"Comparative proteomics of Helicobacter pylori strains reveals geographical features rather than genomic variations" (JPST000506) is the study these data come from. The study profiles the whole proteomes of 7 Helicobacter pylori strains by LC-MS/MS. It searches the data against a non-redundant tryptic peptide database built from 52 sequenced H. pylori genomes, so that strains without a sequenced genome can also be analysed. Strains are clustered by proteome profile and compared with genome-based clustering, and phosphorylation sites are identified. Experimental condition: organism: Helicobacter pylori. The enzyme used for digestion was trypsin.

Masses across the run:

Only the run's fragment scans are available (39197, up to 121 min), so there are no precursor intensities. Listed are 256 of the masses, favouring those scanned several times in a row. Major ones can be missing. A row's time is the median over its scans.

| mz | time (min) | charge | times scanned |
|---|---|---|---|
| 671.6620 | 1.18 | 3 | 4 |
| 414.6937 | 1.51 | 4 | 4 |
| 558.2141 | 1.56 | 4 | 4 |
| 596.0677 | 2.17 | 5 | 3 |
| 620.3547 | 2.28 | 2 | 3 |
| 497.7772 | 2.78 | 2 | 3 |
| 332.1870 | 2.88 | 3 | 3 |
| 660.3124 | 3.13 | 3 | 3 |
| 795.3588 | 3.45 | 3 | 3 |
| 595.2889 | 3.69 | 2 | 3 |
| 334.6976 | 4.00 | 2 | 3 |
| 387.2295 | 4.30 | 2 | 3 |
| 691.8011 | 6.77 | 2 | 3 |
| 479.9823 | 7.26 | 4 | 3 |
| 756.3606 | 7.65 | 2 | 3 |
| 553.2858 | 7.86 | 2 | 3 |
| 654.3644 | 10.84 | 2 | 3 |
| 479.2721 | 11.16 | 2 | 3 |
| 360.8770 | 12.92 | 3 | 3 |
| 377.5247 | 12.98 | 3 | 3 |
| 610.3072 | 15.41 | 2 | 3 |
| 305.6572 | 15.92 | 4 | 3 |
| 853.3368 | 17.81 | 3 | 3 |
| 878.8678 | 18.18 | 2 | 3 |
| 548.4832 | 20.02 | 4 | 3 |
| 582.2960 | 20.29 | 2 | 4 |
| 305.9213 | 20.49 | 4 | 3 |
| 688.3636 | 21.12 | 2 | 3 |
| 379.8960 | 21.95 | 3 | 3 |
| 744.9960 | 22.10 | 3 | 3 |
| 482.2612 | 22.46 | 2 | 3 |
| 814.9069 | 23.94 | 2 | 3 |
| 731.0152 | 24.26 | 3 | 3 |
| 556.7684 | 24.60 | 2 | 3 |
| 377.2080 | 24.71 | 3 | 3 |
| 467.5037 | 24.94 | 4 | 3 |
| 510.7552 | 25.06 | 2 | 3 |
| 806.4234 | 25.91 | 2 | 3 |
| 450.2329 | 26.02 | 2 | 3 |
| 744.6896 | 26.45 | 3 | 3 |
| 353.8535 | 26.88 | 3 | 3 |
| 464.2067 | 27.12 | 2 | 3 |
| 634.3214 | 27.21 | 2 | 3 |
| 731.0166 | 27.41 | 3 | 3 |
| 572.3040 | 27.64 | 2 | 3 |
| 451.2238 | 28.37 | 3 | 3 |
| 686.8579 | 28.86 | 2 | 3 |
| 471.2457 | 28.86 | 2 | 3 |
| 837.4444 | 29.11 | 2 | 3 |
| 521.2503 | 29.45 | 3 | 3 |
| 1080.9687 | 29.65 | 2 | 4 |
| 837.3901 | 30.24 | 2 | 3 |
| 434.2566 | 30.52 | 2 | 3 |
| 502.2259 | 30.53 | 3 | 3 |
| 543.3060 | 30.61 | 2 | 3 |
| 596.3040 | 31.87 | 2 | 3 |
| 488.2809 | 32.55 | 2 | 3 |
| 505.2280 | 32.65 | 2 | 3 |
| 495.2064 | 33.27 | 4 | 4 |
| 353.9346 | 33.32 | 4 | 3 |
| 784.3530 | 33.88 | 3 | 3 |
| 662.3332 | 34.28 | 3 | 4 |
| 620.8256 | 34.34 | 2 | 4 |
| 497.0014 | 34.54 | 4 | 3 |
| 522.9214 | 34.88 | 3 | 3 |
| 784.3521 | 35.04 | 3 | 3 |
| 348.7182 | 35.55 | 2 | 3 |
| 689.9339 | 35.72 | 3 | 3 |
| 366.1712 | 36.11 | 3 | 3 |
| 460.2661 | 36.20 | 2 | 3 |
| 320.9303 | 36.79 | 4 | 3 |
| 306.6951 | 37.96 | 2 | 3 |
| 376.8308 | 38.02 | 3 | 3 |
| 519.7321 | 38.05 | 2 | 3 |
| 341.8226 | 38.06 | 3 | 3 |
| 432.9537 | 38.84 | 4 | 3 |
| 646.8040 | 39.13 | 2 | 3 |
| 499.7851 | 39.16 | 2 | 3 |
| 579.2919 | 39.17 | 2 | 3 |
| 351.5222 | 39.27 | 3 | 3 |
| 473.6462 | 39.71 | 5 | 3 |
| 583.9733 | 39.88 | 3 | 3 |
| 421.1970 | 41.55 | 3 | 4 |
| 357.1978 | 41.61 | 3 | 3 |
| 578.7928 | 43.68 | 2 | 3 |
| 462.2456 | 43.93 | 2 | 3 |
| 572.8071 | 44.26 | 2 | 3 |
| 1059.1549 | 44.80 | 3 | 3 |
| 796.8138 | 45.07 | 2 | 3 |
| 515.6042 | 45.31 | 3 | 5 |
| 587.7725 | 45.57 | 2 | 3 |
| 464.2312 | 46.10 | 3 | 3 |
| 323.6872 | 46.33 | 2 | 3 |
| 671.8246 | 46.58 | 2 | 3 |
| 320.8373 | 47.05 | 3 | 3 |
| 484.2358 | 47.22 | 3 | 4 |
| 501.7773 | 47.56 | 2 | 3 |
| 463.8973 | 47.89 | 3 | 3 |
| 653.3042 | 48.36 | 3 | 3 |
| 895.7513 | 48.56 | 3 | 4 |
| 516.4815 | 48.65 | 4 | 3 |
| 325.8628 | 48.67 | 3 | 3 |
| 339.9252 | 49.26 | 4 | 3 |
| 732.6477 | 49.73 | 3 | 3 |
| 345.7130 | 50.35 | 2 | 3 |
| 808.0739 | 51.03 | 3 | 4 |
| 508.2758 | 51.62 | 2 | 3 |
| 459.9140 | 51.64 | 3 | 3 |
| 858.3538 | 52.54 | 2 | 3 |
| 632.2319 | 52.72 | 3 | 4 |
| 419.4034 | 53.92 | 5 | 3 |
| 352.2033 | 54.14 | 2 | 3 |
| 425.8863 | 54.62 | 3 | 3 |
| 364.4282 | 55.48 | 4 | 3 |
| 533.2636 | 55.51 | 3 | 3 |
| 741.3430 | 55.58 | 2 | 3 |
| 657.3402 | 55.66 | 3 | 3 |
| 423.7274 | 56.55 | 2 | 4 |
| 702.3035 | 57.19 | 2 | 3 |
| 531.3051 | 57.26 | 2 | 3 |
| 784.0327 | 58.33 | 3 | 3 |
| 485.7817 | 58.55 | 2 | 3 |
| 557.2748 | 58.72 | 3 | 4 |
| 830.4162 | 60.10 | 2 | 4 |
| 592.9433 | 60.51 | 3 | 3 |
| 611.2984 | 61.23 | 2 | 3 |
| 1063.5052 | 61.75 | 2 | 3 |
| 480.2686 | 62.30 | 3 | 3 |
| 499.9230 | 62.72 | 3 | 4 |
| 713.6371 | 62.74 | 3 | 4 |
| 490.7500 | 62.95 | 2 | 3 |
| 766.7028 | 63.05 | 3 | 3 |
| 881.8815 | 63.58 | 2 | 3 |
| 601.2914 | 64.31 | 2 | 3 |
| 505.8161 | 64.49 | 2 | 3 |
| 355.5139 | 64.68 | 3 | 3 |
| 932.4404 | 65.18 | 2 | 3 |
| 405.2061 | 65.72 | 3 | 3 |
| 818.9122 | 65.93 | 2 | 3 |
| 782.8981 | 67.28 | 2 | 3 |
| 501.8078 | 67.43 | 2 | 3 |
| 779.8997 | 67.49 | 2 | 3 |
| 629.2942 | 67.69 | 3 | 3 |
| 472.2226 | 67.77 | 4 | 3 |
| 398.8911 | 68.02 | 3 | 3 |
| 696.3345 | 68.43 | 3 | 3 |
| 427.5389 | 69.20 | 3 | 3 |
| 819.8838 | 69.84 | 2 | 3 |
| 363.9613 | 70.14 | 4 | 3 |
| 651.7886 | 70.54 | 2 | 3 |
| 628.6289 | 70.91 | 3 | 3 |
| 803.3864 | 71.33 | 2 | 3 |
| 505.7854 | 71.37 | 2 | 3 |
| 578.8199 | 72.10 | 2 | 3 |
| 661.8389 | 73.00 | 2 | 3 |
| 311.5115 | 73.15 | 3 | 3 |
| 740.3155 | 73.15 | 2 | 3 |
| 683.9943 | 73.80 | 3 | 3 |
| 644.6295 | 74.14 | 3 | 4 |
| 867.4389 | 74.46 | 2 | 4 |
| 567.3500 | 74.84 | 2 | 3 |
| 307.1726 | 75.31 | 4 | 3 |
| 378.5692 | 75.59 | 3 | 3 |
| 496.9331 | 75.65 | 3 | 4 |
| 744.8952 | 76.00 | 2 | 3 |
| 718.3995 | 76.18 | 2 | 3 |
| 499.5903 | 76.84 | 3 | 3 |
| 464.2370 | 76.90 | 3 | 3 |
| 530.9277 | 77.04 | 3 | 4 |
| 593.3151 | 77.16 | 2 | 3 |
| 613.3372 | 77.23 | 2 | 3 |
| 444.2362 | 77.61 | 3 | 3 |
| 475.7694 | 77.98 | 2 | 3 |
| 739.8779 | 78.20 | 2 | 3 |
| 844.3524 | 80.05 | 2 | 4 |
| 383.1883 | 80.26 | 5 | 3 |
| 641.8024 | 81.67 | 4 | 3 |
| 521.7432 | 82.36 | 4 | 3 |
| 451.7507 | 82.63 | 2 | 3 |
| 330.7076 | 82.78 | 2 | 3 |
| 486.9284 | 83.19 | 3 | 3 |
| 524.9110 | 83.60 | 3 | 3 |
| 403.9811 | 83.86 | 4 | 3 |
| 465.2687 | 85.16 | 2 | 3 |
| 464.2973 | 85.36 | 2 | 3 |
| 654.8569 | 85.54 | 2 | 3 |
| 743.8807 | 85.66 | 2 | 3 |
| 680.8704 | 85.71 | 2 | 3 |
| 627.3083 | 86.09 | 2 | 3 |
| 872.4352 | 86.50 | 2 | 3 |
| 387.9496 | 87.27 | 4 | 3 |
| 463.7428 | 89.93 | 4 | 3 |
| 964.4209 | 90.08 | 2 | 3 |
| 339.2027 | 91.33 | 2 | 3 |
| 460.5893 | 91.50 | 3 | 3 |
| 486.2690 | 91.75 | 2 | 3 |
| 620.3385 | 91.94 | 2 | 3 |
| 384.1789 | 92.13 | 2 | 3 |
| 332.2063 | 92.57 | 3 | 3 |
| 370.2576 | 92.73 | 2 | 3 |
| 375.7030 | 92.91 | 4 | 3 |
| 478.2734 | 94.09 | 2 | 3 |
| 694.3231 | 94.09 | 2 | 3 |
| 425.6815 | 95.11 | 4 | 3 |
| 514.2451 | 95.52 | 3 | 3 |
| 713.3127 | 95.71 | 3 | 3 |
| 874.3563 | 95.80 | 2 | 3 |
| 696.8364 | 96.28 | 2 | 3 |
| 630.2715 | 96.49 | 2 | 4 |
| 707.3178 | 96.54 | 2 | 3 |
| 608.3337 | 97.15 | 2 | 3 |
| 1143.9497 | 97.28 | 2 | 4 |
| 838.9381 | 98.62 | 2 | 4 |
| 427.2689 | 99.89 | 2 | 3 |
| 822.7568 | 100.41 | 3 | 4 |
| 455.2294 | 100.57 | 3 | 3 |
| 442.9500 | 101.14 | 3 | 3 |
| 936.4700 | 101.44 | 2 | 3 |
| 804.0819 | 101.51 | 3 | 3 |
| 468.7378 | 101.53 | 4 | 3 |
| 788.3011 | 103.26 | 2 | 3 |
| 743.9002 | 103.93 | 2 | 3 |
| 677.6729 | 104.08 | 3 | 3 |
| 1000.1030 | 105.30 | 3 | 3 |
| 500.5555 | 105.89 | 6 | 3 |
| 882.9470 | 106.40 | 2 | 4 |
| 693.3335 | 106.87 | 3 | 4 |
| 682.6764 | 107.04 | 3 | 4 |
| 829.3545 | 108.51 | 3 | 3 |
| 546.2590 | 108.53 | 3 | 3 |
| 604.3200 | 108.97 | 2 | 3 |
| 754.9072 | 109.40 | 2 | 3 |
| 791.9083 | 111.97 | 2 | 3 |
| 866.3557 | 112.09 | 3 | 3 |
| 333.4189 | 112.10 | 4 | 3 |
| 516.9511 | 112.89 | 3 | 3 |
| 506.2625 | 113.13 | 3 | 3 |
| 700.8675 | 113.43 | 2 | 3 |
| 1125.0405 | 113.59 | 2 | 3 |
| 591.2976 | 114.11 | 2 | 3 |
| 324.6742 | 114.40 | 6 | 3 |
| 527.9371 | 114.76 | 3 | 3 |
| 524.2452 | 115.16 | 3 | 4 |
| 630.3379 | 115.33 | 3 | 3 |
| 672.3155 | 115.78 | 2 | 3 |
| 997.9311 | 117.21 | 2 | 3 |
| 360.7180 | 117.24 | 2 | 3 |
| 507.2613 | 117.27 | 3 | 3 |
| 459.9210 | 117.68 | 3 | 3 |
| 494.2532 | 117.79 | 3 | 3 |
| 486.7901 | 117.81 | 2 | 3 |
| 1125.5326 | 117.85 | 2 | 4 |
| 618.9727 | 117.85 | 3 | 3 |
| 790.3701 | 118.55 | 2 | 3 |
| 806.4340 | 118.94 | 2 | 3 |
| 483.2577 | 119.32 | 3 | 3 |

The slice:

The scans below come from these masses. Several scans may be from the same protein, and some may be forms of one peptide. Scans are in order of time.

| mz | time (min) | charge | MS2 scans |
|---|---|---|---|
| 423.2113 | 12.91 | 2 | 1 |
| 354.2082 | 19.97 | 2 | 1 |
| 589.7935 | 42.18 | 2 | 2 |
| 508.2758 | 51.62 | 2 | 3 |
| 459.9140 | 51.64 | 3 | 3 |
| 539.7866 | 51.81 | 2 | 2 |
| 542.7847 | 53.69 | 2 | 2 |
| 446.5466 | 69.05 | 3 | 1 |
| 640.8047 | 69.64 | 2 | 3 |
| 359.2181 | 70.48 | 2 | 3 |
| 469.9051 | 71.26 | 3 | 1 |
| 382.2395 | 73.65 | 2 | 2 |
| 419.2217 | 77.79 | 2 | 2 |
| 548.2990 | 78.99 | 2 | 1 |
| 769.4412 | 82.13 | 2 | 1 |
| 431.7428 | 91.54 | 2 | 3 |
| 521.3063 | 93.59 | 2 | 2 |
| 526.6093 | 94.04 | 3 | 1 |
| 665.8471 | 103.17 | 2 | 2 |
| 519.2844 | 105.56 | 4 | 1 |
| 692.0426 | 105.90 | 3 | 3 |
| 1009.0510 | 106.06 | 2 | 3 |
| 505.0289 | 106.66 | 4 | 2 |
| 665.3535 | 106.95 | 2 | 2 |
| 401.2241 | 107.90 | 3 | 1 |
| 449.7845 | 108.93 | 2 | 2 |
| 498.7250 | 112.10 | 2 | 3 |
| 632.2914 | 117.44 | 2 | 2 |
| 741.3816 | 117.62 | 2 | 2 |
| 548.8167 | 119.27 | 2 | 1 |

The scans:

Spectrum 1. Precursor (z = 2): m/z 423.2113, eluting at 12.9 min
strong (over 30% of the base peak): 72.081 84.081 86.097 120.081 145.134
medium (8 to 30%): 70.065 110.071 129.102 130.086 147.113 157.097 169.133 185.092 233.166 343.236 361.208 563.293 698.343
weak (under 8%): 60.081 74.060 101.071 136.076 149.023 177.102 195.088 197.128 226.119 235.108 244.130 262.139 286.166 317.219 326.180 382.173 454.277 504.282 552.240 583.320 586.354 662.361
Fragment annotation: {"84.081": "K-NH3 immonium", "86.097": "L/I immonium", "110.071": "H immonium", "120.081": "F immonium", "129.102": "y1-H2O", "130.086": "y1-NH3", "147.113": "y1", "235.108": "a2", "317.219": "y3", "454.277": "y4", "583.320": "y5", "698.343": "y6"}
Sequence: FDEHGLK
ID confidence: 0.98
Competing matches: none close
Source protein: Ribonuclease J (rnj, P56185)

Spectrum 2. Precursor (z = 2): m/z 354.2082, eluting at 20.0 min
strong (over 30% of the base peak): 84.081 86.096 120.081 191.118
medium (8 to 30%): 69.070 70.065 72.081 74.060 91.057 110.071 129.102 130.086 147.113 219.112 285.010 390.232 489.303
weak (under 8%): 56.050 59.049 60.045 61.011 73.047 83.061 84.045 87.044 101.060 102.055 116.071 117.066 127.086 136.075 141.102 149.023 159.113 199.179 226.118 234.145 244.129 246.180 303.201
Fragment annotation: {"60.045": "S immonium", "72.081": "V immonium", "84.081": "K-NH3 immonium", "120.081": "F immonium", "129.102": "y1-H2O", "130.086": "y1-NH3", "147.113": "y1", "191.118": "a2", "219.112": "b2", "226.118": "internal VSG-H2O", "244.129": "internal VSG", "246.180": "y2", "303.201": "y3", "390.232": "y4", "489.303": "y5"}
Sequence: AFVSGVK
ID confidence: 0.99
Competing matches: none close
Source protein: RNA-binding protein (BIZ48_06950, A0A0J8H538)

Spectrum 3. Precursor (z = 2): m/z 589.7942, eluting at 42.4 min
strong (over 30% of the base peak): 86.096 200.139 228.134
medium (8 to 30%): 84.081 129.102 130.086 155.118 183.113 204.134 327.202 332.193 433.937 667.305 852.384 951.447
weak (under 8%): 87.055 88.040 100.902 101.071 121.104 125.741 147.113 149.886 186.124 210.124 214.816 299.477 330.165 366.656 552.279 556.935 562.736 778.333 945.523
Fragment annotation: {"84.081": "K-NH3 immonium", "86.096": "L/I immonium", "87.055": "a1", "88.040": "D immonium", "101.071": "Q immonium", "129.102": "y1-H2O", "130.086": "y1-NH3", "147.113": "y1", "186.124": "y2-H2O", "200.139": "a2", "204.134": "y2", "210.124": "b2-H2O", "228.134": "b2", "327.202": "b3", "332.193": "y3", "552.279": "y5", "667.305": "y6", "778.333": "y7-NH3", "852.384": "y8", "951.447": "y9"}
Sequence: NLVGQDGYQGK
ID confidence: 0.99
Competing matches: none close
Source protein: phosphoglycolate phosphatase (BB406_02700, A0A2A6XV06)

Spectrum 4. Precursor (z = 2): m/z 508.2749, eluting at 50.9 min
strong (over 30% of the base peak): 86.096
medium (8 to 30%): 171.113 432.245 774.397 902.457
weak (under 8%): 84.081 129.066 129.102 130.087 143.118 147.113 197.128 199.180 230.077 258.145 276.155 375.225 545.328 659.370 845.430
Fragment annotation: {"84.081": "K-NH3 immonium", "86.096": "L/I immonium", "129.066": "internal GA", "129.102": "y1-H2O", "130.087": "y1-NH3", "143.118": "a2", "147.113": "y1", "171.113": "b2", "230.077": "internal N(deam)N", "258.145": "y2-H2O", "276.155": "y2", "375.225": "y3", "432.245": "y4", "545.328": "y5", "659.370": "y6", "774.397": "y7", "845.430": "y8", "902.457": "y9"}
Sequence: IGAN(deam)NIGVEK
ID confidence: 0.95
Competing matches: none close
Source protein: Large ribosomal subunit protein bL19 (rplS, P56044)

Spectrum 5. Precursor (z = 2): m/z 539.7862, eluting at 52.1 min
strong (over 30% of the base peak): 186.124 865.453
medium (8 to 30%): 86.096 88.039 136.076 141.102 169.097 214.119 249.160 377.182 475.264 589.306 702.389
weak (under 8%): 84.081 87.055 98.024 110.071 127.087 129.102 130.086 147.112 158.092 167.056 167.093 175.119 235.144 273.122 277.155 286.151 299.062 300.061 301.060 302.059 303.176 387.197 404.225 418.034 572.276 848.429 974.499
Fragment annotation: {"86.096": "L/I immonium", "87.055": "a1", "136.076": "Y immonium", "158.092": "y1-NH3", "175.119": "y1", "186.124": "a2", "214.119": "b2", "249.160": "internal YL-CO", "277.155": "internal YL", "286.151": "y2-NH3", "303.176": "y2", "377.182": "b3", "387.197": "y3-NH3", "404.225": "y3", "475.264": "y4", "572.276": "y5-NH3", "589.306": "y5", "702.389": "y6", "848.429": "y7-NH3", "865.453": "y7"}
Sequence: NVYLNATQR
ID confidence: 0.99
Competing matches: none close
Source protein: Pantothenate synthetase (panC, A0AB37V0J3)

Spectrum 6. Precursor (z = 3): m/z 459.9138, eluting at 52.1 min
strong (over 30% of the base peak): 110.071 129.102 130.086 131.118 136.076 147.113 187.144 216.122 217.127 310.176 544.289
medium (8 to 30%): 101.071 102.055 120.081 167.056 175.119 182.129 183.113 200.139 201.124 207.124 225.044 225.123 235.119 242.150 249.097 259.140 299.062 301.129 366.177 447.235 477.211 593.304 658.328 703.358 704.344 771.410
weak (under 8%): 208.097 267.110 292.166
Fragment annotation: {"101.071": "Q immonium", "102.055": "E immonium", "110.071": "H immonium", "129.102": "y1-H2O", "130.086": "y1-NH3", "136.076": "Y immonium", "147.113": "y1", "207.124": "internal PH-CO", "225.123": "b2-NH3", "235.119": "internal PH", "242.150": "b2", "249.097": "internal EH-H2O", "267.110": "internal EH", "292.166": "y2-H2O", "301.129": "internal HY", "310.176": "y2", "366.177": "internal VEH", "447.235": "y3", "544.289": "y4", "658.328": "y5", "771.410": "y6"}
Sequence: IQVEHLNPHYK
ID confidence: 0.99
Competing matches: none close
Source protein: Ribonuclease J (rnj, P56185)

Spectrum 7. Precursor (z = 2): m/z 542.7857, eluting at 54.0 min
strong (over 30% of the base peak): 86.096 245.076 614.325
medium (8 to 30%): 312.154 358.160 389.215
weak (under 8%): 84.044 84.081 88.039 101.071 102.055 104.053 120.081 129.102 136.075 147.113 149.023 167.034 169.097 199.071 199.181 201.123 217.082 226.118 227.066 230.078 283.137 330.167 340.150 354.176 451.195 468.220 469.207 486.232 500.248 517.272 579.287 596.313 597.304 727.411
Fragment annotation: {"84.044": "E-H2O immonium", "84.081": "K-NH3 immonium", "86.096": "L/I immonium", "88.039": "D immonium", "101.071": "Q immonium", "102.055": "a1", "129.102": "y1-H2O", "147.113": "y1", "217.082": "a2", "226.118": "internal PQ", "227.066": "b2-H2O", "245.076": "b2", "283.137": "internal PQG", "330.167": "a3", "340.150": "b3-H2O", "354.176": "internal PQGA", "358.160": "b3", "389.215": "y4", "468.220": "internal PQGAN", "500.248": "y5-NH3", "517.272": "y5", "597.304": "y6-NH3", "614.325": "y6", "727.411": "y7"}
Sequence: EDIIPQGANK
ID confidence: 0.99
Competing matches: none close
Source protein: NADH-quinone oxidoreductase subunit H (nuoH, O25857)

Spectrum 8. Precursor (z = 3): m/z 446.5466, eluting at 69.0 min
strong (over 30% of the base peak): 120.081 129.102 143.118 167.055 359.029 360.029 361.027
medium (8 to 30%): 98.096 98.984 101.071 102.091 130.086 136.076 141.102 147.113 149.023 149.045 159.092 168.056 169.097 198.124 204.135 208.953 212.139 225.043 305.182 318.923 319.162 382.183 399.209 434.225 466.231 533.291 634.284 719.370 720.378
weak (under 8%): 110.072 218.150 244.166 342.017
Fragment annotation: {"101.071": "a1", "120.081": "F immonium", "129.102": "y1-H2O", "130.086": "y1-NH3", "147.113": "y1", "319.162": "y2", "382.183": "b3-NH3", "399.209": "b3", "466.231": "y3"}
Sequence: QRNPNFDFD(cam)K
ID confidence: 0.40
Competing matches: none of these, 0.60
Source protein: Putative peptidyl-prolyl cis-trans isomerase HP_0175 (HP_0175, P56112) (or a close relative), if the peptide is right

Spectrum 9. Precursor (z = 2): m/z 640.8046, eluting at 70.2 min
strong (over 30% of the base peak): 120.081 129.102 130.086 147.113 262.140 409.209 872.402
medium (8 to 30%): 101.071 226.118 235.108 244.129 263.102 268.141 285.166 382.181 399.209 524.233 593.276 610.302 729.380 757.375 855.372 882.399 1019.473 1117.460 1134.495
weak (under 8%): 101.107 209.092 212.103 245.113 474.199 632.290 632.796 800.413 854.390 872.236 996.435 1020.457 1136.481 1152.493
Fragment annotation: {"101.071": "a1", "101.107": "K immonium", "120.081": "F immonium", "129.102": "y1-H2O", "130.086": "y1-NH3", "147.113": "y1", "212.103": "internal NP", "235.108": "internal FD-CO", "244.129": "y2-H2O", "245.113": "y2-NH3", "262.140": "y2", "263.102": "internal FD", "268.141": "b2-NH3", "285.166": "b2", "382.181": "b3-NH3", "399.209": "b3", "409.209": "y3", "474.199": "internal PNFD", "524.233": "y4", "593.276": "b5-NH3", "610.302": "b5", "632.290": "parent-NH3++", "632.796": "parent-NH3++ iso1", "729.380": "a6", "757.375": "b6", "854.390": "b7-H2O", "855.372": "b7-NH3", "872.402": "b7", "882.399": "y7", "996.435": "y8", "1019.473": "b8", "1117.460": "b9-NH3", "1134.495": "b9"}
Sequence: QRNPNFDFDK
ID confidence: 0.99
Competing matches: none close
Source protein: Putative peptidyl-prolyl cis-trans isomerase HP_0175 (HP_0175, P56112) (or a close relative)

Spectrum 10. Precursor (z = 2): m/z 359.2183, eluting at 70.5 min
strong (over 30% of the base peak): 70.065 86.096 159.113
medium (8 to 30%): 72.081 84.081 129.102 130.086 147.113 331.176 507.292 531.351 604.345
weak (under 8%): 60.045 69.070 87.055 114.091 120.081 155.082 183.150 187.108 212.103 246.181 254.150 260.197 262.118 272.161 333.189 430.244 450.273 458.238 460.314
Fragment annotation: {"70.065": "P immonium", "72.081": "V immonium", "84.081": "K-NH3 immonium", "86.096": "L/I immonium", "120.081": "F immonium", "129.102": "y1-H2O", "130.086": "y1-NH3", "147.113": "y1", "155.082": "internal PG", "183.150": "a2", "212.103": "internal PGG", "246.181": "y2", "254.150": "y5++", "262.118": "internal GGF", "450.273": "y4", "458.238": "internal PGGFV", "507.292": "y5", "604.345": "y6"}
Sequence: IPGGFVK
ID confidence: 0.99
Competing matches: none close
Source protein: Polyribonucleotide nucleotidyltransferase (pnp, A0A7K1P052)

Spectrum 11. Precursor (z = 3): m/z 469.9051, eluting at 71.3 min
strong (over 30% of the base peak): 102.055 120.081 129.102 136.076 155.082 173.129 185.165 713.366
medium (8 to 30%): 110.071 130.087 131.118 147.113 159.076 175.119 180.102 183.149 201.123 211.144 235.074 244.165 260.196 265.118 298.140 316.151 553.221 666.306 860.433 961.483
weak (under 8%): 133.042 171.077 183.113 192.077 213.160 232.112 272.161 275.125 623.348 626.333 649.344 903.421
Fragment annotation: {"110.071": "H immonium", "120.081": "F immonium", "175.119": "y1", "185.165": "a2", "213.160": "b2", "626.333": "y5", "713.366": "y6", "860.433": "y7", "961.483": "y8"}
Sequence: VIM(ox)STFSSNIHR
ID confidence: 0.99
Competing matches: none close
Source protein: Ribonuclease J (rnj, P56185)

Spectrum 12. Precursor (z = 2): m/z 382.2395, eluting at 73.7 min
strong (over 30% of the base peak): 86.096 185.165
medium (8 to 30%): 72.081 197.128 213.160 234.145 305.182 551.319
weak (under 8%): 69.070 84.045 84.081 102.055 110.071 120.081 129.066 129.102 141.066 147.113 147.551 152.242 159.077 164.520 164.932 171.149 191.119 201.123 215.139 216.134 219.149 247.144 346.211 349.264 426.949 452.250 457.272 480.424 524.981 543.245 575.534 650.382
Fragment annotation: {"72.081": "V immonium", "84.081": "K-NH3 immonium", "86.096": "L/I immonium", "120.081": "F immonium", "129.102": "y1-H2O", "141.066": "internal AS-H2O", "147.113": "y1", "159.077": "internal AS", "185.165": "a2", "213.160": "b2", "216.134": "y2-H2O", "219.149": "internal VF-CO", "234.145": "y2", "247.144": "internal VF", "305.182": "y3", "346.211": "internal VVF", "452.250": "y4", "551.319": "y5", "650.382": "y6"}
Sequence: IVVFASK
ID confidence: 0.99
Competing matches: none close
Source protein: RNA-binding protein (BIZ48_06950, A0A0J8H538)

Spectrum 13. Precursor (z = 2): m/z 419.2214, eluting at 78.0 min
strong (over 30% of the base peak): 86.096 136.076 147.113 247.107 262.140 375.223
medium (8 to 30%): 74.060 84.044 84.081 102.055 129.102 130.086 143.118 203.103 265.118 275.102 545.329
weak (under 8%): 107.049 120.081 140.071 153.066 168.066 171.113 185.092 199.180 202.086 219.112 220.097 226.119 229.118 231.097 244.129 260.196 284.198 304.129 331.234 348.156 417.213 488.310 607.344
Fragment annotation: {"84.044": "E-H2O immonium", "84.081": "K-NH3 immonium", "86.096": "L/I immonium", "102.055": "a1", "129.102": "y1-H2O", "130.086": "y1-NH3", "136.076": "Y immonium", "143.118": "internal GL-CO", "147.113": "y1", "171.113": "internal GL", "229.118": "internal ID", "244.129": "y2-H2O", "262.140": "y2", "265.118": "a2", "275.102": "b2-H2O", "284.198": "internal GLI", "375.223": "y3", "488.310": "y4", "545.329": "y5"}
Sequence: EYGLIDK
ID confidence: 0.90
Competing matches: TEEFALK, 0.05
Another sequence also explains some of the peaks.

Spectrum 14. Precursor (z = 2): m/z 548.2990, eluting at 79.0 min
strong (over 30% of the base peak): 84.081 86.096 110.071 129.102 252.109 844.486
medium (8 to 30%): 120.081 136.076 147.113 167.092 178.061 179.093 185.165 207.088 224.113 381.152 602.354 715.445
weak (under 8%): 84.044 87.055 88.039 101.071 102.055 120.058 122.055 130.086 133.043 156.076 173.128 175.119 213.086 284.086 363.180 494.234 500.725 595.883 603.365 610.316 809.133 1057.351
Fragment annotation: {"84.044": "E-H2O immonium", "86.096": "L/I immonium", "87.055": "N immonium", "102.055": "E immonium", "110.071": "H immonium", "175.119": "y1", "224.113": "a2", "252.109": "b2", "381.152": "b3", "494.234": "b4", "715.445": "y6", "844.486": "y7"}
Sequence: GH(cam)ELLNSLR
ID confidence: 0.30
Competing matches: (cam)-GHELLNSLR, 0.30; none of these, 0.40
Positional isomers that this scan does not fully resolve.
Source protein: NADH-ubiquinone oxidoreductase subunit E (AA973_05730, A0A024C3Q2), if the peptide is right

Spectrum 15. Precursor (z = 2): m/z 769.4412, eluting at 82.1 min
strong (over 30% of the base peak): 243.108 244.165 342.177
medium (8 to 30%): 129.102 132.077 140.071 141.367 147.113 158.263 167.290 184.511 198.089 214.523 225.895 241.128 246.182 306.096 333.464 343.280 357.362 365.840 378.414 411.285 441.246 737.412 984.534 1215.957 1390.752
Fragment annotation: {"129.102": "y1-H2O", "147.113": "y1", "243.108": "b2", "246.182": "y2", "342.177": "b3", "441.246": "b4", "984.534": "y8"}
Sequence: (cam)-GQVVIPVRQEEVK
ID confidence: 0.70
Competing matches: none of these, 0.30
Source protein: Hydantoinase/oxoprolinase family protein (F7218_07400, A0A7K1P234), if the peptide is right

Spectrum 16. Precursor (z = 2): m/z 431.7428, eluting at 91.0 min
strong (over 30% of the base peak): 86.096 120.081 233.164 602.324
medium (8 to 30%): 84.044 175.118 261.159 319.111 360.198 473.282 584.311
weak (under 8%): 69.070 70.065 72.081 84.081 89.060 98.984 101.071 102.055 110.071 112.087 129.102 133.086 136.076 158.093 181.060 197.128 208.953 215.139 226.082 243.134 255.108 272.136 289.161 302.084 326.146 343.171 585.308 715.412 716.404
Fragment annotation: {"84.044": "E-H2O immonium", "86.096": "L/I immonium", "102.055": "E immonium", "112.087": "R-NH3 immonium", "120.081": "F immonium", "158.093": "y1-NH3", "175.118": "y1", "215.139": "internal IE-CO", "233.164": "a2", "243.134": "internal IE", "261.159": "b2", "272.136": "y2-NH3", "289.161": "y2", "343.171": "y3-NH3", "360.198": "y3", "473.282": "y4", "584.311": "y5-H2O", "602.324": "y5", "715.412": "y6"}
Sequence: FIELANR
ID confidence: 0.99
Competing matches: none close
Source protein: Putative peptidyl-prolyl cis-trans isomerase HP_0175 (HP_0175, P56112) (or a close relative)

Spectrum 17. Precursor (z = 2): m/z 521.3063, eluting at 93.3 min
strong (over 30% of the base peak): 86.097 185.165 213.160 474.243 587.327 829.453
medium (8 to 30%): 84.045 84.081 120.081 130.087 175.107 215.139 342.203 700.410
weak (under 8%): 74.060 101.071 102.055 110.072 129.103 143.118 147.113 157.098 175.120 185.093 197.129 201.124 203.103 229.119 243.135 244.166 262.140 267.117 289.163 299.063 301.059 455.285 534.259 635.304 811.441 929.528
Fragment annotation: {"84.045": "E-H2O immonium", "86.097": "L/I immonium", "101.071": "Q immonium", "102.055": "E immonium", "175.120": "y1", "185.165": "a2", "201.124": "internal VE-CO", "213.160": "b2", "215.139": "internal EI-CO", "229.119": "internal VE", "243.135": "internal EI", "289.163": "y3", "342.203": "b3", "455.285": "b4", "474.243": "y5", "587.327": "y6", "700.410": "y7", "811.441": "y8-H2O", "829.453": "y8"}
Sequence: IVEIIGQGGR
ID confidence: 0.99
Competing matches: none close
Source protein: Polyribonucleotide nucleotidyltransferase (pnp, A0A7K1P052)

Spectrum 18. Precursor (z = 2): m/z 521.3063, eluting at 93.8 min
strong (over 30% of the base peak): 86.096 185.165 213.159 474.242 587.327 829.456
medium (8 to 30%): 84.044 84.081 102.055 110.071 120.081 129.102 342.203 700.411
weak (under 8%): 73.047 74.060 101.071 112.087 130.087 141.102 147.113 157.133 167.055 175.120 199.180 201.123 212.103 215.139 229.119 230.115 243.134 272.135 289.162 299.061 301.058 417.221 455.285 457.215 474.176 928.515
Same precursor as scan 17. Recurring here: scan 17's b3, b4, y1, y3, y5, y6, y7 and y8.
Fragment annotation: {"84.044": "E-H2O immonium", "86.096": "L/I immonium", "101.071": "Q immonium", "102.055": "E immonium", "112.087": "R-NH3 immonium", "175.120": "y1", "185.165": "a2", "201.123": "internal VE-CO", "213.159": "b2", "215.139": "internal EI-CO", "229.119": "internal VE", "243.134": "internal EI", "272.135": "y3-NH3", "289.162": "y3", "342.203": "b3", "417.221": "y4", "455.285": "b4", "457.215": "y5-NH3", "474.242": "y5", "587.327": "y6", "700.411": "y7", "829.456": "y8", "928.515": "y9"}
Sequence: IVEIIGQGGR
ID confidence: 0.99
Competing matches: none close
Source protein: Polyribonucleotide nucleotidyltransferase (pnp, A0A7K1P052)

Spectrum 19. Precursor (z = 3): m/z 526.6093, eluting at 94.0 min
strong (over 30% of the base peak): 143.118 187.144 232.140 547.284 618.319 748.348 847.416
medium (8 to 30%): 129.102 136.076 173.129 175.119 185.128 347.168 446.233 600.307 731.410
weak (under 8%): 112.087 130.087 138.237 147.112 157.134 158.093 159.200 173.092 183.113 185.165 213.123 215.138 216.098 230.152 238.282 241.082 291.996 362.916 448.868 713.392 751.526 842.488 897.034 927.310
Fragment annotation: {"112.087": "R-NH3 immonium", "157.134": "internal LA-CO", "158.093": "y1-NH3", "173.092": "internal AT", "175.119": "y1", "185.128": "internal LA", "213.123": "b2-NH3", "216.098": "internal SAG", "230.152": "b2", "232.140": "y2", "347.168": "y3", "547.284": "y5", "600.307": "y6-H2O", "618.319": "y6", "713.392": "y7-H2O", "731.410": "y7", "748.348": "b8", "847.416": "b9"}
Sequence: KTTDSSAGVLATVDGR
ID confidence: 0.99
Competing matches: none close
Source protein: Putative peptidyl-prolyl cis-trans isomerase HP_0175 (HP_0175, P56112)

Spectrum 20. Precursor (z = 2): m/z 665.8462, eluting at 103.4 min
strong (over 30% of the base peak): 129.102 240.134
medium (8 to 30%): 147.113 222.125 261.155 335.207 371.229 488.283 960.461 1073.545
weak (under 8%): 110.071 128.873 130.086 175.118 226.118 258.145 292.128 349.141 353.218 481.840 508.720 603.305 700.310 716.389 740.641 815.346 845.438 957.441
Fragment annotation: {"129.102": "y1-H2O", "130.086": "y1-NH3", "147.113": "y1", "240.134": "b2-H2O", "258.145": "b2", "261.155": "y2", "353.218": "b3-H2O", "371.229": "b3", "488.283": "y4", "603.305": "y5", "716.389": "y6", "845.438": "y7", "957.441": "b8", "960.461": "y8", "1073.545": "y9"}
Sequence: EKLDELDNLNK
ID confidence: 0.99
Competing matches: none close
Source protein: MerR family transcriptional regulator (ECC12_01440, A0A0B2EBM6)

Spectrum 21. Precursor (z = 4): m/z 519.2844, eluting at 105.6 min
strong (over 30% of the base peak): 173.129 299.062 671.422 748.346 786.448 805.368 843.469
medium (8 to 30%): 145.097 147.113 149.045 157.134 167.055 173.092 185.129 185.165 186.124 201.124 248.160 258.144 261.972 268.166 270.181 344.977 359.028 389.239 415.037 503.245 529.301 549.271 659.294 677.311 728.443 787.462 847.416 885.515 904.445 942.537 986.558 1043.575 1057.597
Fragment annotation: {"147.113": "y1", "186.124": "b1", "248.160": "y2", "270.181": "internal GVL", "503.245": "b4", "529.301": "y10++", "659.294": "b6-H2O", "671.422": "y6", "677.311": "b6", "748.346": "b7", "786.448": "y7", "805.368": "b8", "885.515": "y8", "904.445": "b9", "986.558": "y9", "1057.597": "y10"}
Sequence: (cam)-KTTDSSAGVLATVDGRPITK
ID confidence: 0.70
Competing matches: K(cam)TTDSSAGVLATVDGRPITK, 0.15; none of these, 0.15
Positional isomers that this scan does not fully resolve.
Source protein: Putative peptidyl-prolyl cis-trans isomerase HP_0175 (HP_0175, P56112)

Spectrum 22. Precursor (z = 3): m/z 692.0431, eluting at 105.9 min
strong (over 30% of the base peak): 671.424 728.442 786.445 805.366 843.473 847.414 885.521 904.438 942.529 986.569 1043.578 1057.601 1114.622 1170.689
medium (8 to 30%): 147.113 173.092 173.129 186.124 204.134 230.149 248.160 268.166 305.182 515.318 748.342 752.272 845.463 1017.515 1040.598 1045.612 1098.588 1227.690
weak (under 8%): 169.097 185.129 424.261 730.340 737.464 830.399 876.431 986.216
Fragment annotation: {"147.113": "y1", "173.092": "internal AT", "185.129": "internal LA", "186.124": "b1", "230.149": "y2-H2O", "248.160": "y2", "671.424": "y6", "730.340": "b7-H2O", "748.342": "b7", "786.445": "y7", "805.366": "b8", "885.521": "y8", "904.438": "b9", "986.569": "y9", "1017.515": "b10", "1057.601": "y10", "1170.689": "y11"}
Sequence: (cam)-KTTDSSAGVLATVDGRPITK
ID confidence: 0.75
Competing matches: K(cam)TTDSSAGVLATVDGRPITK, 0.15
Positional isomers that this scan does not fully resolve.
Source protein: Putative peptidyl-prolyl cis-trans isomerase HP_0175 (HP_0175, P56112)

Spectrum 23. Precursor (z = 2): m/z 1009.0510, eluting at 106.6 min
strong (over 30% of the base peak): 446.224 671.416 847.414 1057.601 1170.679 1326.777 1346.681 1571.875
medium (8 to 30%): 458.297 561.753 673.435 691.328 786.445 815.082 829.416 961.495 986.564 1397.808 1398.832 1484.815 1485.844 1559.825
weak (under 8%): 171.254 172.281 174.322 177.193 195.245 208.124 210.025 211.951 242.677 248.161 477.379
Relative to scan 19, this peptide measures about 439.28 Da heavier. Shared peaks include scan 19's b9. Shifted by that mass: scan 19's y2 to 671.416 (y6 here), y3 to 786.445 (y7 here), y5 to 986.564 (y9 here), y6 to 1057.601 (y10 here), y7 to 1170.679 (y11 here).
Fragment annotation: {"248.161": "y2", "446.224": "b4", "458.297": "y4", "671.416": "y6", "691.328": "b7", "786.445": "y7", "847.414": "b9", "986.564": "y9", "1057.601": "y10", "1170.679": "y11", "1326.777": "y13", "1346.681": "b14", "1397.808": "y14", "1571.875": "y16"}
Sequence: KTTDSSAGVLATVDGRPITK
ID confidence: 0.99
Competing matches: none close
Source protein: Putative peptidyl-prolyl cis-trans isomerase HP_0175 (HP_0175, P56112)

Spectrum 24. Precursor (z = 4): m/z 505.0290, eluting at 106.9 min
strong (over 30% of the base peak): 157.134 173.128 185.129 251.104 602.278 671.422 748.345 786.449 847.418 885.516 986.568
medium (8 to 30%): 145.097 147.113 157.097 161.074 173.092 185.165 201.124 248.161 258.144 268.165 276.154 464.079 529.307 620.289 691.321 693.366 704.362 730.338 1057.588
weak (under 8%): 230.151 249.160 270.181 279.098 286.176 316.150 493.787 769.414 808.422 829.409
The same neutral mass as scan 23, at another charge and at about the same time. Shared peaks include that scan's b7, b9, y2, y6, y7 and y9.
Fragment annotation: {"145.097": "internal AT-CO", "147.113": "y1", "157.097": "b3-H2O++", "157.134": "internal LA-CO", "173.092": "internal AT", "173.128": "internal TV-CO", "185.129": "internal LA", "201.124": "internal TV", "230.151": "b2", "248.161": "y2", "268.165": "internal LAT-H2O", "270.181": "internal GVL", "286.176": "internal LAT", "316.150": "internal TVD", "493.787": "y9++", "529.307": "y10++", "602.278": "b6-H2O", "620.289": "b6", "671.422": "y6", "691.321": "b7", "730.338": "b8-H2O", "748.345": "b8", "769.414": "y7-NH3", "786.449": "y7", "829.409": "b9-H2O", "847.418": "b9", "885.516": "y8", "986.568": "y9"}
Sequence: KTTDSSAGVLATVDGRPITK
ID confidence: 0.99
Competing matches: none close
Source protein: Putative peptidyl-prolyl cis-trans isomerase HP_0175 (HP_0175, P56112)

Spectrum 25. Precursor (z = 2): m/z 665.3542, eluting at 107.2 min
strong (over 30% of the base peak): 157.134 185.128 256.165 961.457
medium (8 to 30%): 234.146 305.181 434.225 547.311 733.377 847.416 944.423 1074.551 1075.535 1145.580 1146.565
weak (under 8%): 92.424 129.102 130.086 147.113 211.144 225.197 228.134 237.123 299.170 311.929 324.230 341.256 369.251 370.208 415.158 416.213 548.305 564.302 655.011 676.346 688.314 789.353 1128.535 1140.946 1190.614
Fragment annotation: {"129.102": "y1-H2O", "130.086": "y1-NH3", "147.113": "y1", "157.134": "a2", "185.128": "b2", "228.134": "internal LN", "234.146": "y2", "256.165": "b3", "299.170": "internal ALN", "305.181": "y3", "341.256": "a4", "369.251": "b4", "415.158": "internal NNGE", "416.213": "y4-H2O", "434.225": "y4", "547.311": "y5", "676.346": "y6", "733.377": "y7", "847.416": "y8", "944.423": "y9-NH3", "961.457": "y9", "1074.551": "y10", "1128.535": "y11-NH3", "1145.580": "y11"}
Sequence: ALALNNGEIEASK
ID confidence: 0.99
Competing matches: none close
Source protein: Metal-dependent hydrolase (F7218_00820, A0A7K1NYB4)

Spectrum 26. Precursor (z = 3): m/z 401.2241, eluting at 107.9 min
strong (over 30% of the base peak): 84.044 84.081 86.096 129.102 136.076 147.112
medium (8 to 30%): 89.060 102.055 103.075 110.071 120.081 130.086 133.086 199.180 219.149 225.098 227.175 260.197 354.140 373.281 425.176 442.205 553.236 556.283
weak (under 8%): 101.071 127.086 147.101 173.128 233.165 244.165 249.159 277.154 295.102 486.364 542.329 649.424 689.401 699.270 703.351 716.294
Fragment annotation: {"84.044": "E-H2O immonium", "84.081": "K-NH3 immonium", "86.096": "L/I immonium", "101.071": "Q immonium", "102.055": "E immonium", "110.071": "H immonium", "129.102": "y1-H2O", "130.086": "y1-NH3", "136.076": "Y immonium", "147.112": "y1", "199.180": "internal LI-CO", "225.098": "b2", "227.175": "internal LI", "249.159": "internal YL-CO", "260.197": "y2", "277.154": "internal YL", "354.140": "b3", "373.281": "y3", "425.176": "b4", "486.364": "y4", "553.236": "b5", "649.424": "y5", "699.270": "b6-NH3", "716.294": "b6"}
Sequence: SHEAQYLIIK
ID confidence: 0.50
Competing matches: SHEAQYLLIK, 0.50
I/L variants: identical fragment masses.
Source protein: Putative Fe(2+) transport protein A (jhp_0533, Q9ZLP5)

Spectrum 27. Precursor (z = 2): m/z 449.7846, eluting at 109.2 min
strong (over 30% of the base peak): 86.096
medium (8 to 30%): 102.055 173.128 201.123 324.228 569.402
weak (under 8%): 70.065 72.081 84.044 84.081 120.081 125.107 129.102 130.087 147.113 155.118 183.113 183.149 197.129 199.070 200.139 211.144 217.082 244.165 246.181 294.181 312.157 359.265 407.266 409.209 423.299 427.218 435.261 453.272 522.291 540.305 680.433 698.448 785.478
Fragment annotation: {"70.065": "P immonium", "72.081": "V immonium", "84.044": "E-H2O immonium", "84.081": "K-NH3 immonium", "86.096": "L/I immonium", "102.055": "E immonium", "129.102": "y1-H2O", "130.087": "y1-NH3", "147.113": "y1", "173.128": "a2", "183.113": "b2-H2O", "183.149": "internal PI-CO", "199.070": "internal SE-H2O", "201.123": "b2", "211.144": "internal PI", "217.082": "internal SE", "246.181": "y2", "312.157": "b3-H2O", "324.228": "internal PIL", "359.265": "y3", "409.209": "b4-H2O", "423.299": "internal PILV", "427.218": "b4", "453.272": "internal EPIL", "522.291": "b5-H2O", "540.305": "b5", "569.402": "y5", "680.433": "y6-H2O", "698.448": "y6", "785.478": "y7"}
Sequence: LSEPILVK
ID confidence: 0.99
Competing matches: none close
Source protein: Fibronectin type III domain-containing protein (HGK51_03650, A0ABD7CEB1)

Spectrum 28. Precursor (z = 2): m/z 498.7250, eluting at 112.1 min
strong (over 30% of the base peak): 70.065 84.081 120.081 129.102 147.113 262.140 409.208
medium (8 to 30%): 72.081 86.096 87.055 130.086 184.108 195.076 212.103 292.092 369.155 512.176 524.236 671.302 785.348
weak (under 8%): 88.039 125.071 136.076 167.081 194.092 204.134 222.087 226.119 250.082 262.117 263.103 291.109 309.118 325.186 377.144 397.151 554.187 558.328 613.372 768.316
Relative to scan 9, the neutral mass is about 284.16 Da lighter. Shared peaks include that scan's y1, y2, y3 and y4.
Fragment annotation: {"70.065": "P immonium", "84.081": "K-NH3 immonium", "87.055": "a1", "88.039": "D immonium", "120.081": "F immonium", "129.102": "y1-H2O", "130.086": "y1-NH3", "147.113": "y1", "184.108": "a2", "194.092": "b2-H2O", "195.076": "b2-NH3", "212.103": "b2", "262.117": "internal NF", "262.140": "y2", "263.103": "internal FD", "309.118": "b3-NH3", "377.144": "internal NFD", "409.208": "y3", "524.236": "y4", "671.302": "y5", "768.316": "y6-NH3", "785.348": "y6"}
Sequence: NPNFDFDK
ID confidence: 0.99
Competing matches: none close
Source protein: Putative peptidyl-prolyl cis-trans isomerase HP_0175 (HP_0175, P56112) (or a close relative)

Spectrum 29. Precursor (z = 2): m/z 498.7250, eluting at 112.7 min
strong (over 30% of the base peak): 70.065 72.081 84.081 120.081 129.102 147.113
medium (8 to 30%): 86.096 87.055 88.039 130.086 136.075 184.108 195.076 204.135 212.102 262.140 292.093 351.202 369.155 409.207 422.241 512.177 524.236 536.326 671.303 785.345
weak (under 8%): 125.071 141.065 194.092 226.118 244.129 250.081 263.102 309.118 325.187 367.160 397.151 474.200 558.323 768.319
Same precursor as scan 28. Shared peaks include that scan's b2, y1, y2, y3, y4, y5 and y6.
Fragment annotation: {"70.065": "P immonium", "84.081": "K-NH3 immonium", "87.055": "a1", "88.039": "D immonium", "120.081": "F immonium", "129.102": "y1-H2O", "130.086": "y1-NH3", "147.113": "y1", "184.108": "a2", "194.092": "b2-H2O", "195.076": "b2-NH3", "212.102": "b2", "244.129": "y2-H2O", "262.140": "y2", "263.102": "internal FD", "309.118": "b3-NH3", "409.207": "y3", "474.200": "internal PNFD", "524.236": "y4", "671.303": "y5", "768.319": "y6-NH3", "785.345": "y6"}
Sequence: NPNFDFDK
ID confidence: 0.99
Competing matches: none close
Source protein: Putative peptidyl-prolyl cis-trans isomerase HP_0175 (HP_0175, P56112) (or a close relative)

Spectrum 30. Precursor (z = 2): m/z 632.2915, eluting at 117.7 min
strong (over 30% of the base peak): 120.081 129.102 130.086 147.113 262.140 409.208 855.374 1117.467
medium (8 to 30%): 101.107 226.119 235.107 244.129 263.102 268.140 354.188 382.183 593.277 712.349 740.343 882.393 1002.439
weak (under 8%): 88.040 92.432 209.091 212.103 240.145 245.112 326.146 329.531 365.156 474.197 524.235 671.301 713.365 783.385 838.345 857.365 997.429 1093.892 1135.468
Against scan 9, the neutral mass is about 17.03 Da lighter. The peaks in common include that scan's y1, y2, y3, y4 and y7. Moved by the same mass: scan 9's b2 to 268.140, b3 to 382.183, b5 to 593.277, b6 to 740.343, b7 to 855.374.
Fragment annotation: {"88.040": "D immonium", "101.107": "K immonium", "120.081": "F immonium", "129.102": "y1-H2O", "130.086": "y1-NH3", "147.113": "y1", "212.103": "internal NP", "235.107": "internal FD-CO", "240.145": "a2", "244.129": "y2-H2O", "245.112": "y2-NH3", "262.140": "y2", "263.102": "internal FD", "268.140": "b2", "326.146": "internal NPN", "354.188": "a3", "365.156": "b3-NH3", "382.183": "b3", "409.208": "y3", "474.197": "internal PNFD", "524.235": "y4", "593.277": "b5", "671.301": "y5", "712.349": "a6", "740.343": "b6", "838.345": "b7-NH3", "855.374": "b7", "882.393": "y7", "1002.439": "b8", "1117.467": "b9"}
Sequence: (pyro)-QRNPNFDFDK
ID confidence: 0.99
Competing matches: none close
Source protein: Putative peptidyl-prolyl cis-trans isomerase HP_0175 (HP_0175, P56112) (or a close relative)

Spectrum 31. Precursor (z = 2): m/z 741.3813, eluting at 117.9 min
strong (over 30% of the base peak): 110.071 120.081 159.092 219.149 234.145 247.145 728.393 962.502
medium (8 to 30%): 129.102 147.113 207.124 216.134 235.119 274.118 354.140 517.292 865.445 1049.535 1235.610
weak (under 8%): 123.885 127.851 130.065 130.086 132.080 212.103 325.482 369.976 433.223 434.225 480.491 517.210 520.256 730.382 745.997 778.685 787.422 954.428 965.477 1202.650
Fragment annotation: {"110.071": "H immonium", "120.081": "F immonium", "129.102": "y1-H2O", "130.086": "y1-NH3", "147.113": "y1", "159.092": "W immonium", "207.124": "internal PH-CO", "212.103": "internal PN", "216.134": "y2-H2O", "219.149": "a2", "234.145": "y2", "235.119": "internal PH", "247.145": "b2", "274.118": "internal WS", "433.223": "b3", "517.292": "y5", "520.256": "b4", "728.393": "y7", "865.445": "y8", "962.502": "y9", "965.477": "b8", "1049.535": "y10", "1235.610": "y11"}
Sequence: VFWSPHPNPSVSK
ID confidence: 0.99
Competing matches: none close
Source protein: Fibronectin type III domain-containing protein (HGK51_03650, A0ABD7CEB1)

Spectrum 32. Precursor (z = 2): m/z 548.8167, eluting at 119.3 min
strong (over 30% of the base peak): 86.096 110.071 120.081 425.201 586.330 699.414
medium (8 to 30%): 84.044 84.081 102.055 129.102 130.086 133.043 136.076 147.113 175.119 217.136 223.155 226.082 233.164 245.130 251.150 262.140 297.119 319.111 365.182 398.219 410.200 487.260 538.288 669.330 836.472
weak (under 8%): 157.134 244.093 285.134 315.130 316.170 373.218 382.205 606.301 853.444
Fragment annotation: {"86.096": "L/I immonium", "110.071": "H immonium", "120.081": "F immonium", "175.119": "y1", "223.155": "internal HL-CO", "233.164": "a2", "251.150": "internal HL", "285.134": "internal FH", "373.218": "y3", "398.219": "b3", "487.260": "y4", "586.330": "y5", "699.414": "y6", "836.472": "y7"}
Sequence: LFHLVNPTR
ID confidence: 0.99
Competing matches: none close
Source protein: Pantothenate synthetase (panC, A0AB37V0J3)
Another precursor seems to contribute: ENAIMIYDK [z=2] - y1 147.113, b2 244.093, y2 262.140, b3 315.130, y3 425.201, y4 538.288, y5 669.330, y7 853.444

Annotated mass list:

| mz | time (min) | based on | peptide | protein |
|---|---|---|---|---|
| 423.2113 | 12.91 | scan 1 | FDEHGLK | rnj |
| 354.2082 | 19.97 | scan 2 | AFVSGVK | RNA-binding protein (A0A0J8H538) |
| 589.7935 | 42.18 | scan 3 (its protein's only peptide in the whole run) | NLVGQDGYQGK | phosphoglycolate phosphatase (A0A2A6XV06) (rests on one peptide) |
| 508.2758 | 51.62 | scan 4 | IGAN(deam)NIGVEK | rplS |
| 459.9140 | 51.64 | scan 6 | IQVEHLNPHYK | rnj |
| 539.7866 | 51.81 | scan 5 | NVYLNATQR | panC |
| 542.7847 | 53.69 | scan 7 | EDIIPQGANK | nuoH |
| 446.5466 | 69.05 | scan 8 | QRNPNFDFD(cam)K (only a guess) | HP_0175 (or a close relative), if the peptide is right |
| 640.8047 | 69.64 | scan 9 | QRNPNFDFDK | HP_0175 (or a close relative) |
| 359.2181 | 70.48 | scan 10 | IPGGFVK | pnp |
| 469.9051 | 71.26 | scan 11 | VIM(ox)STFSSNIHR | rnj |
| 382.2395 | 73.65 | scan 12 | IVVFASK | RNA-binding protein (A0A0J8H538) |
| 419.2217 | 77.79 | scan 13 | EYGLIDK | - |
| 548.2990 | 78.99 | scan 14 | GH(cam)ELLNSLR (only a guess) | NADH-ubiquinone oxidoreductase subunit E (A0A024C3Q2), if the peptide is right |
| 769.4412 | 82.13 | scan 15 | (cam)-GQVVIPVRQEEVK (uncertain) | Hydantoinase/oxoprolinase family protein (A0A7K1P234), if the peptide is right |
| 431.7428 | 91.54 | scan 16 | FIELANR | HP_0175 (or a close relative) |
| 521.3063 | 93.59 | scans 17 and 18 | IVEIIGQGGR | pnp |
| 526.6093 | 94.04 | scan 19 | KTTDSSAGVLATVDGR | HP_0175 |
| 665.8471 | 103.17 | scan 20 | EKLDELDNLNK | MerR family transcriptional regulator (A0A0B2EBM6) |
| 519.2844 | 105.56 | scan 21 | (cam)-KTTDSSAGVLATVDGRPITK (site uncertain) | HP_0175 |
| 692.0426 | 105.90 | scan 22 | (cam)-KTTDSSAGVLATVDGRPITK (site uncertain) | HP_0175 |
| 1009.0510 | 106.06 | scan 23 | KTTDSSAGVLATVDGRPITK | HP_0175 |
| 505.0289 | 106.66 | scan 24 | KTTDSSAGVLATVDGRPITK | HP_0175 |
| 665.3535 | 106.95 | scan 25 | ALALNNGEIEASK | Metal-dependent hydrolase (A0A7K1NYB4) |
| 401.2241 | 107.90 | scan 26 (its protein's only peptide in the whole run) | SHEAQYLIIK (I or L uncertain) | jhp_0533 (rests on one peptide) |
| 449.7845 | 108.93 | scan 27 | LSEPILVK | Fibronectin type III domain-containing protein (A0ABD7CEB1) |
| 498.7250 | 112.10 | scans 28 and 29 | NPNFDFDK | HP_0175 (or a close relative) |
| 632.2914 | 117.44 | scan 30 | (pyro)-QRNPNFDFDK | HP_0175 (or a close relative) |
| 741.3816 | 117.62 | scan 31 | VFWSPHPNPSVSK | Fibronectin type III domain-containing protein (A0ABD7CEB1) |
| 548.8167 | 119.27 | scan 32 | LFHLVNPTR | panC |

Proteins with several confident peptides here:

- Scans 1, 6 and 11: 3 peptides of Ribonuclease J (rnj, P56185). These scans cover residues 122-132, 240-246 and 360-371 of its 689 residues.
- Scans 2 and 12: 2 peptides of RNA-binding protein (BIZ48_06950, A0A0J8H538). These scans cover residues 80-86 and 95-101 of its 115 residues.
- Scans 5 and 32: 2 peptides of Pantothenate synthetase (panC, A0AB37V0J3). These scans cover residues 135-143 and 188-196 of its 276 residues.
- Scans 9, 16, 19, 21, 22, 23, 24, 28, 29 and 30: 5 peptides of Putative peptidyl-prolyl cis-trans isomerase HP_0175 (HP_0175, P56112). These scans cover residues 36-55, 63-72 and 189-195 of its 299 residues. 3 of the peptides could also come from a close relative. Scan 8 may belong here too.
- Scans 10, 17 and 18: 2 peptides of Polyribonucleotide nucleotidyltransferase (pnp, A0A7K1P052). These scans cover residues 69-75 and 562-571 of its 688 residues.
- Scans 27 and 31: 2 peptides of Fibronectin type III domain-containing protein (HGK51_03650, A0ABD7CEB1). These scans cover residues 125-132 and 154-166 of its 415 residues.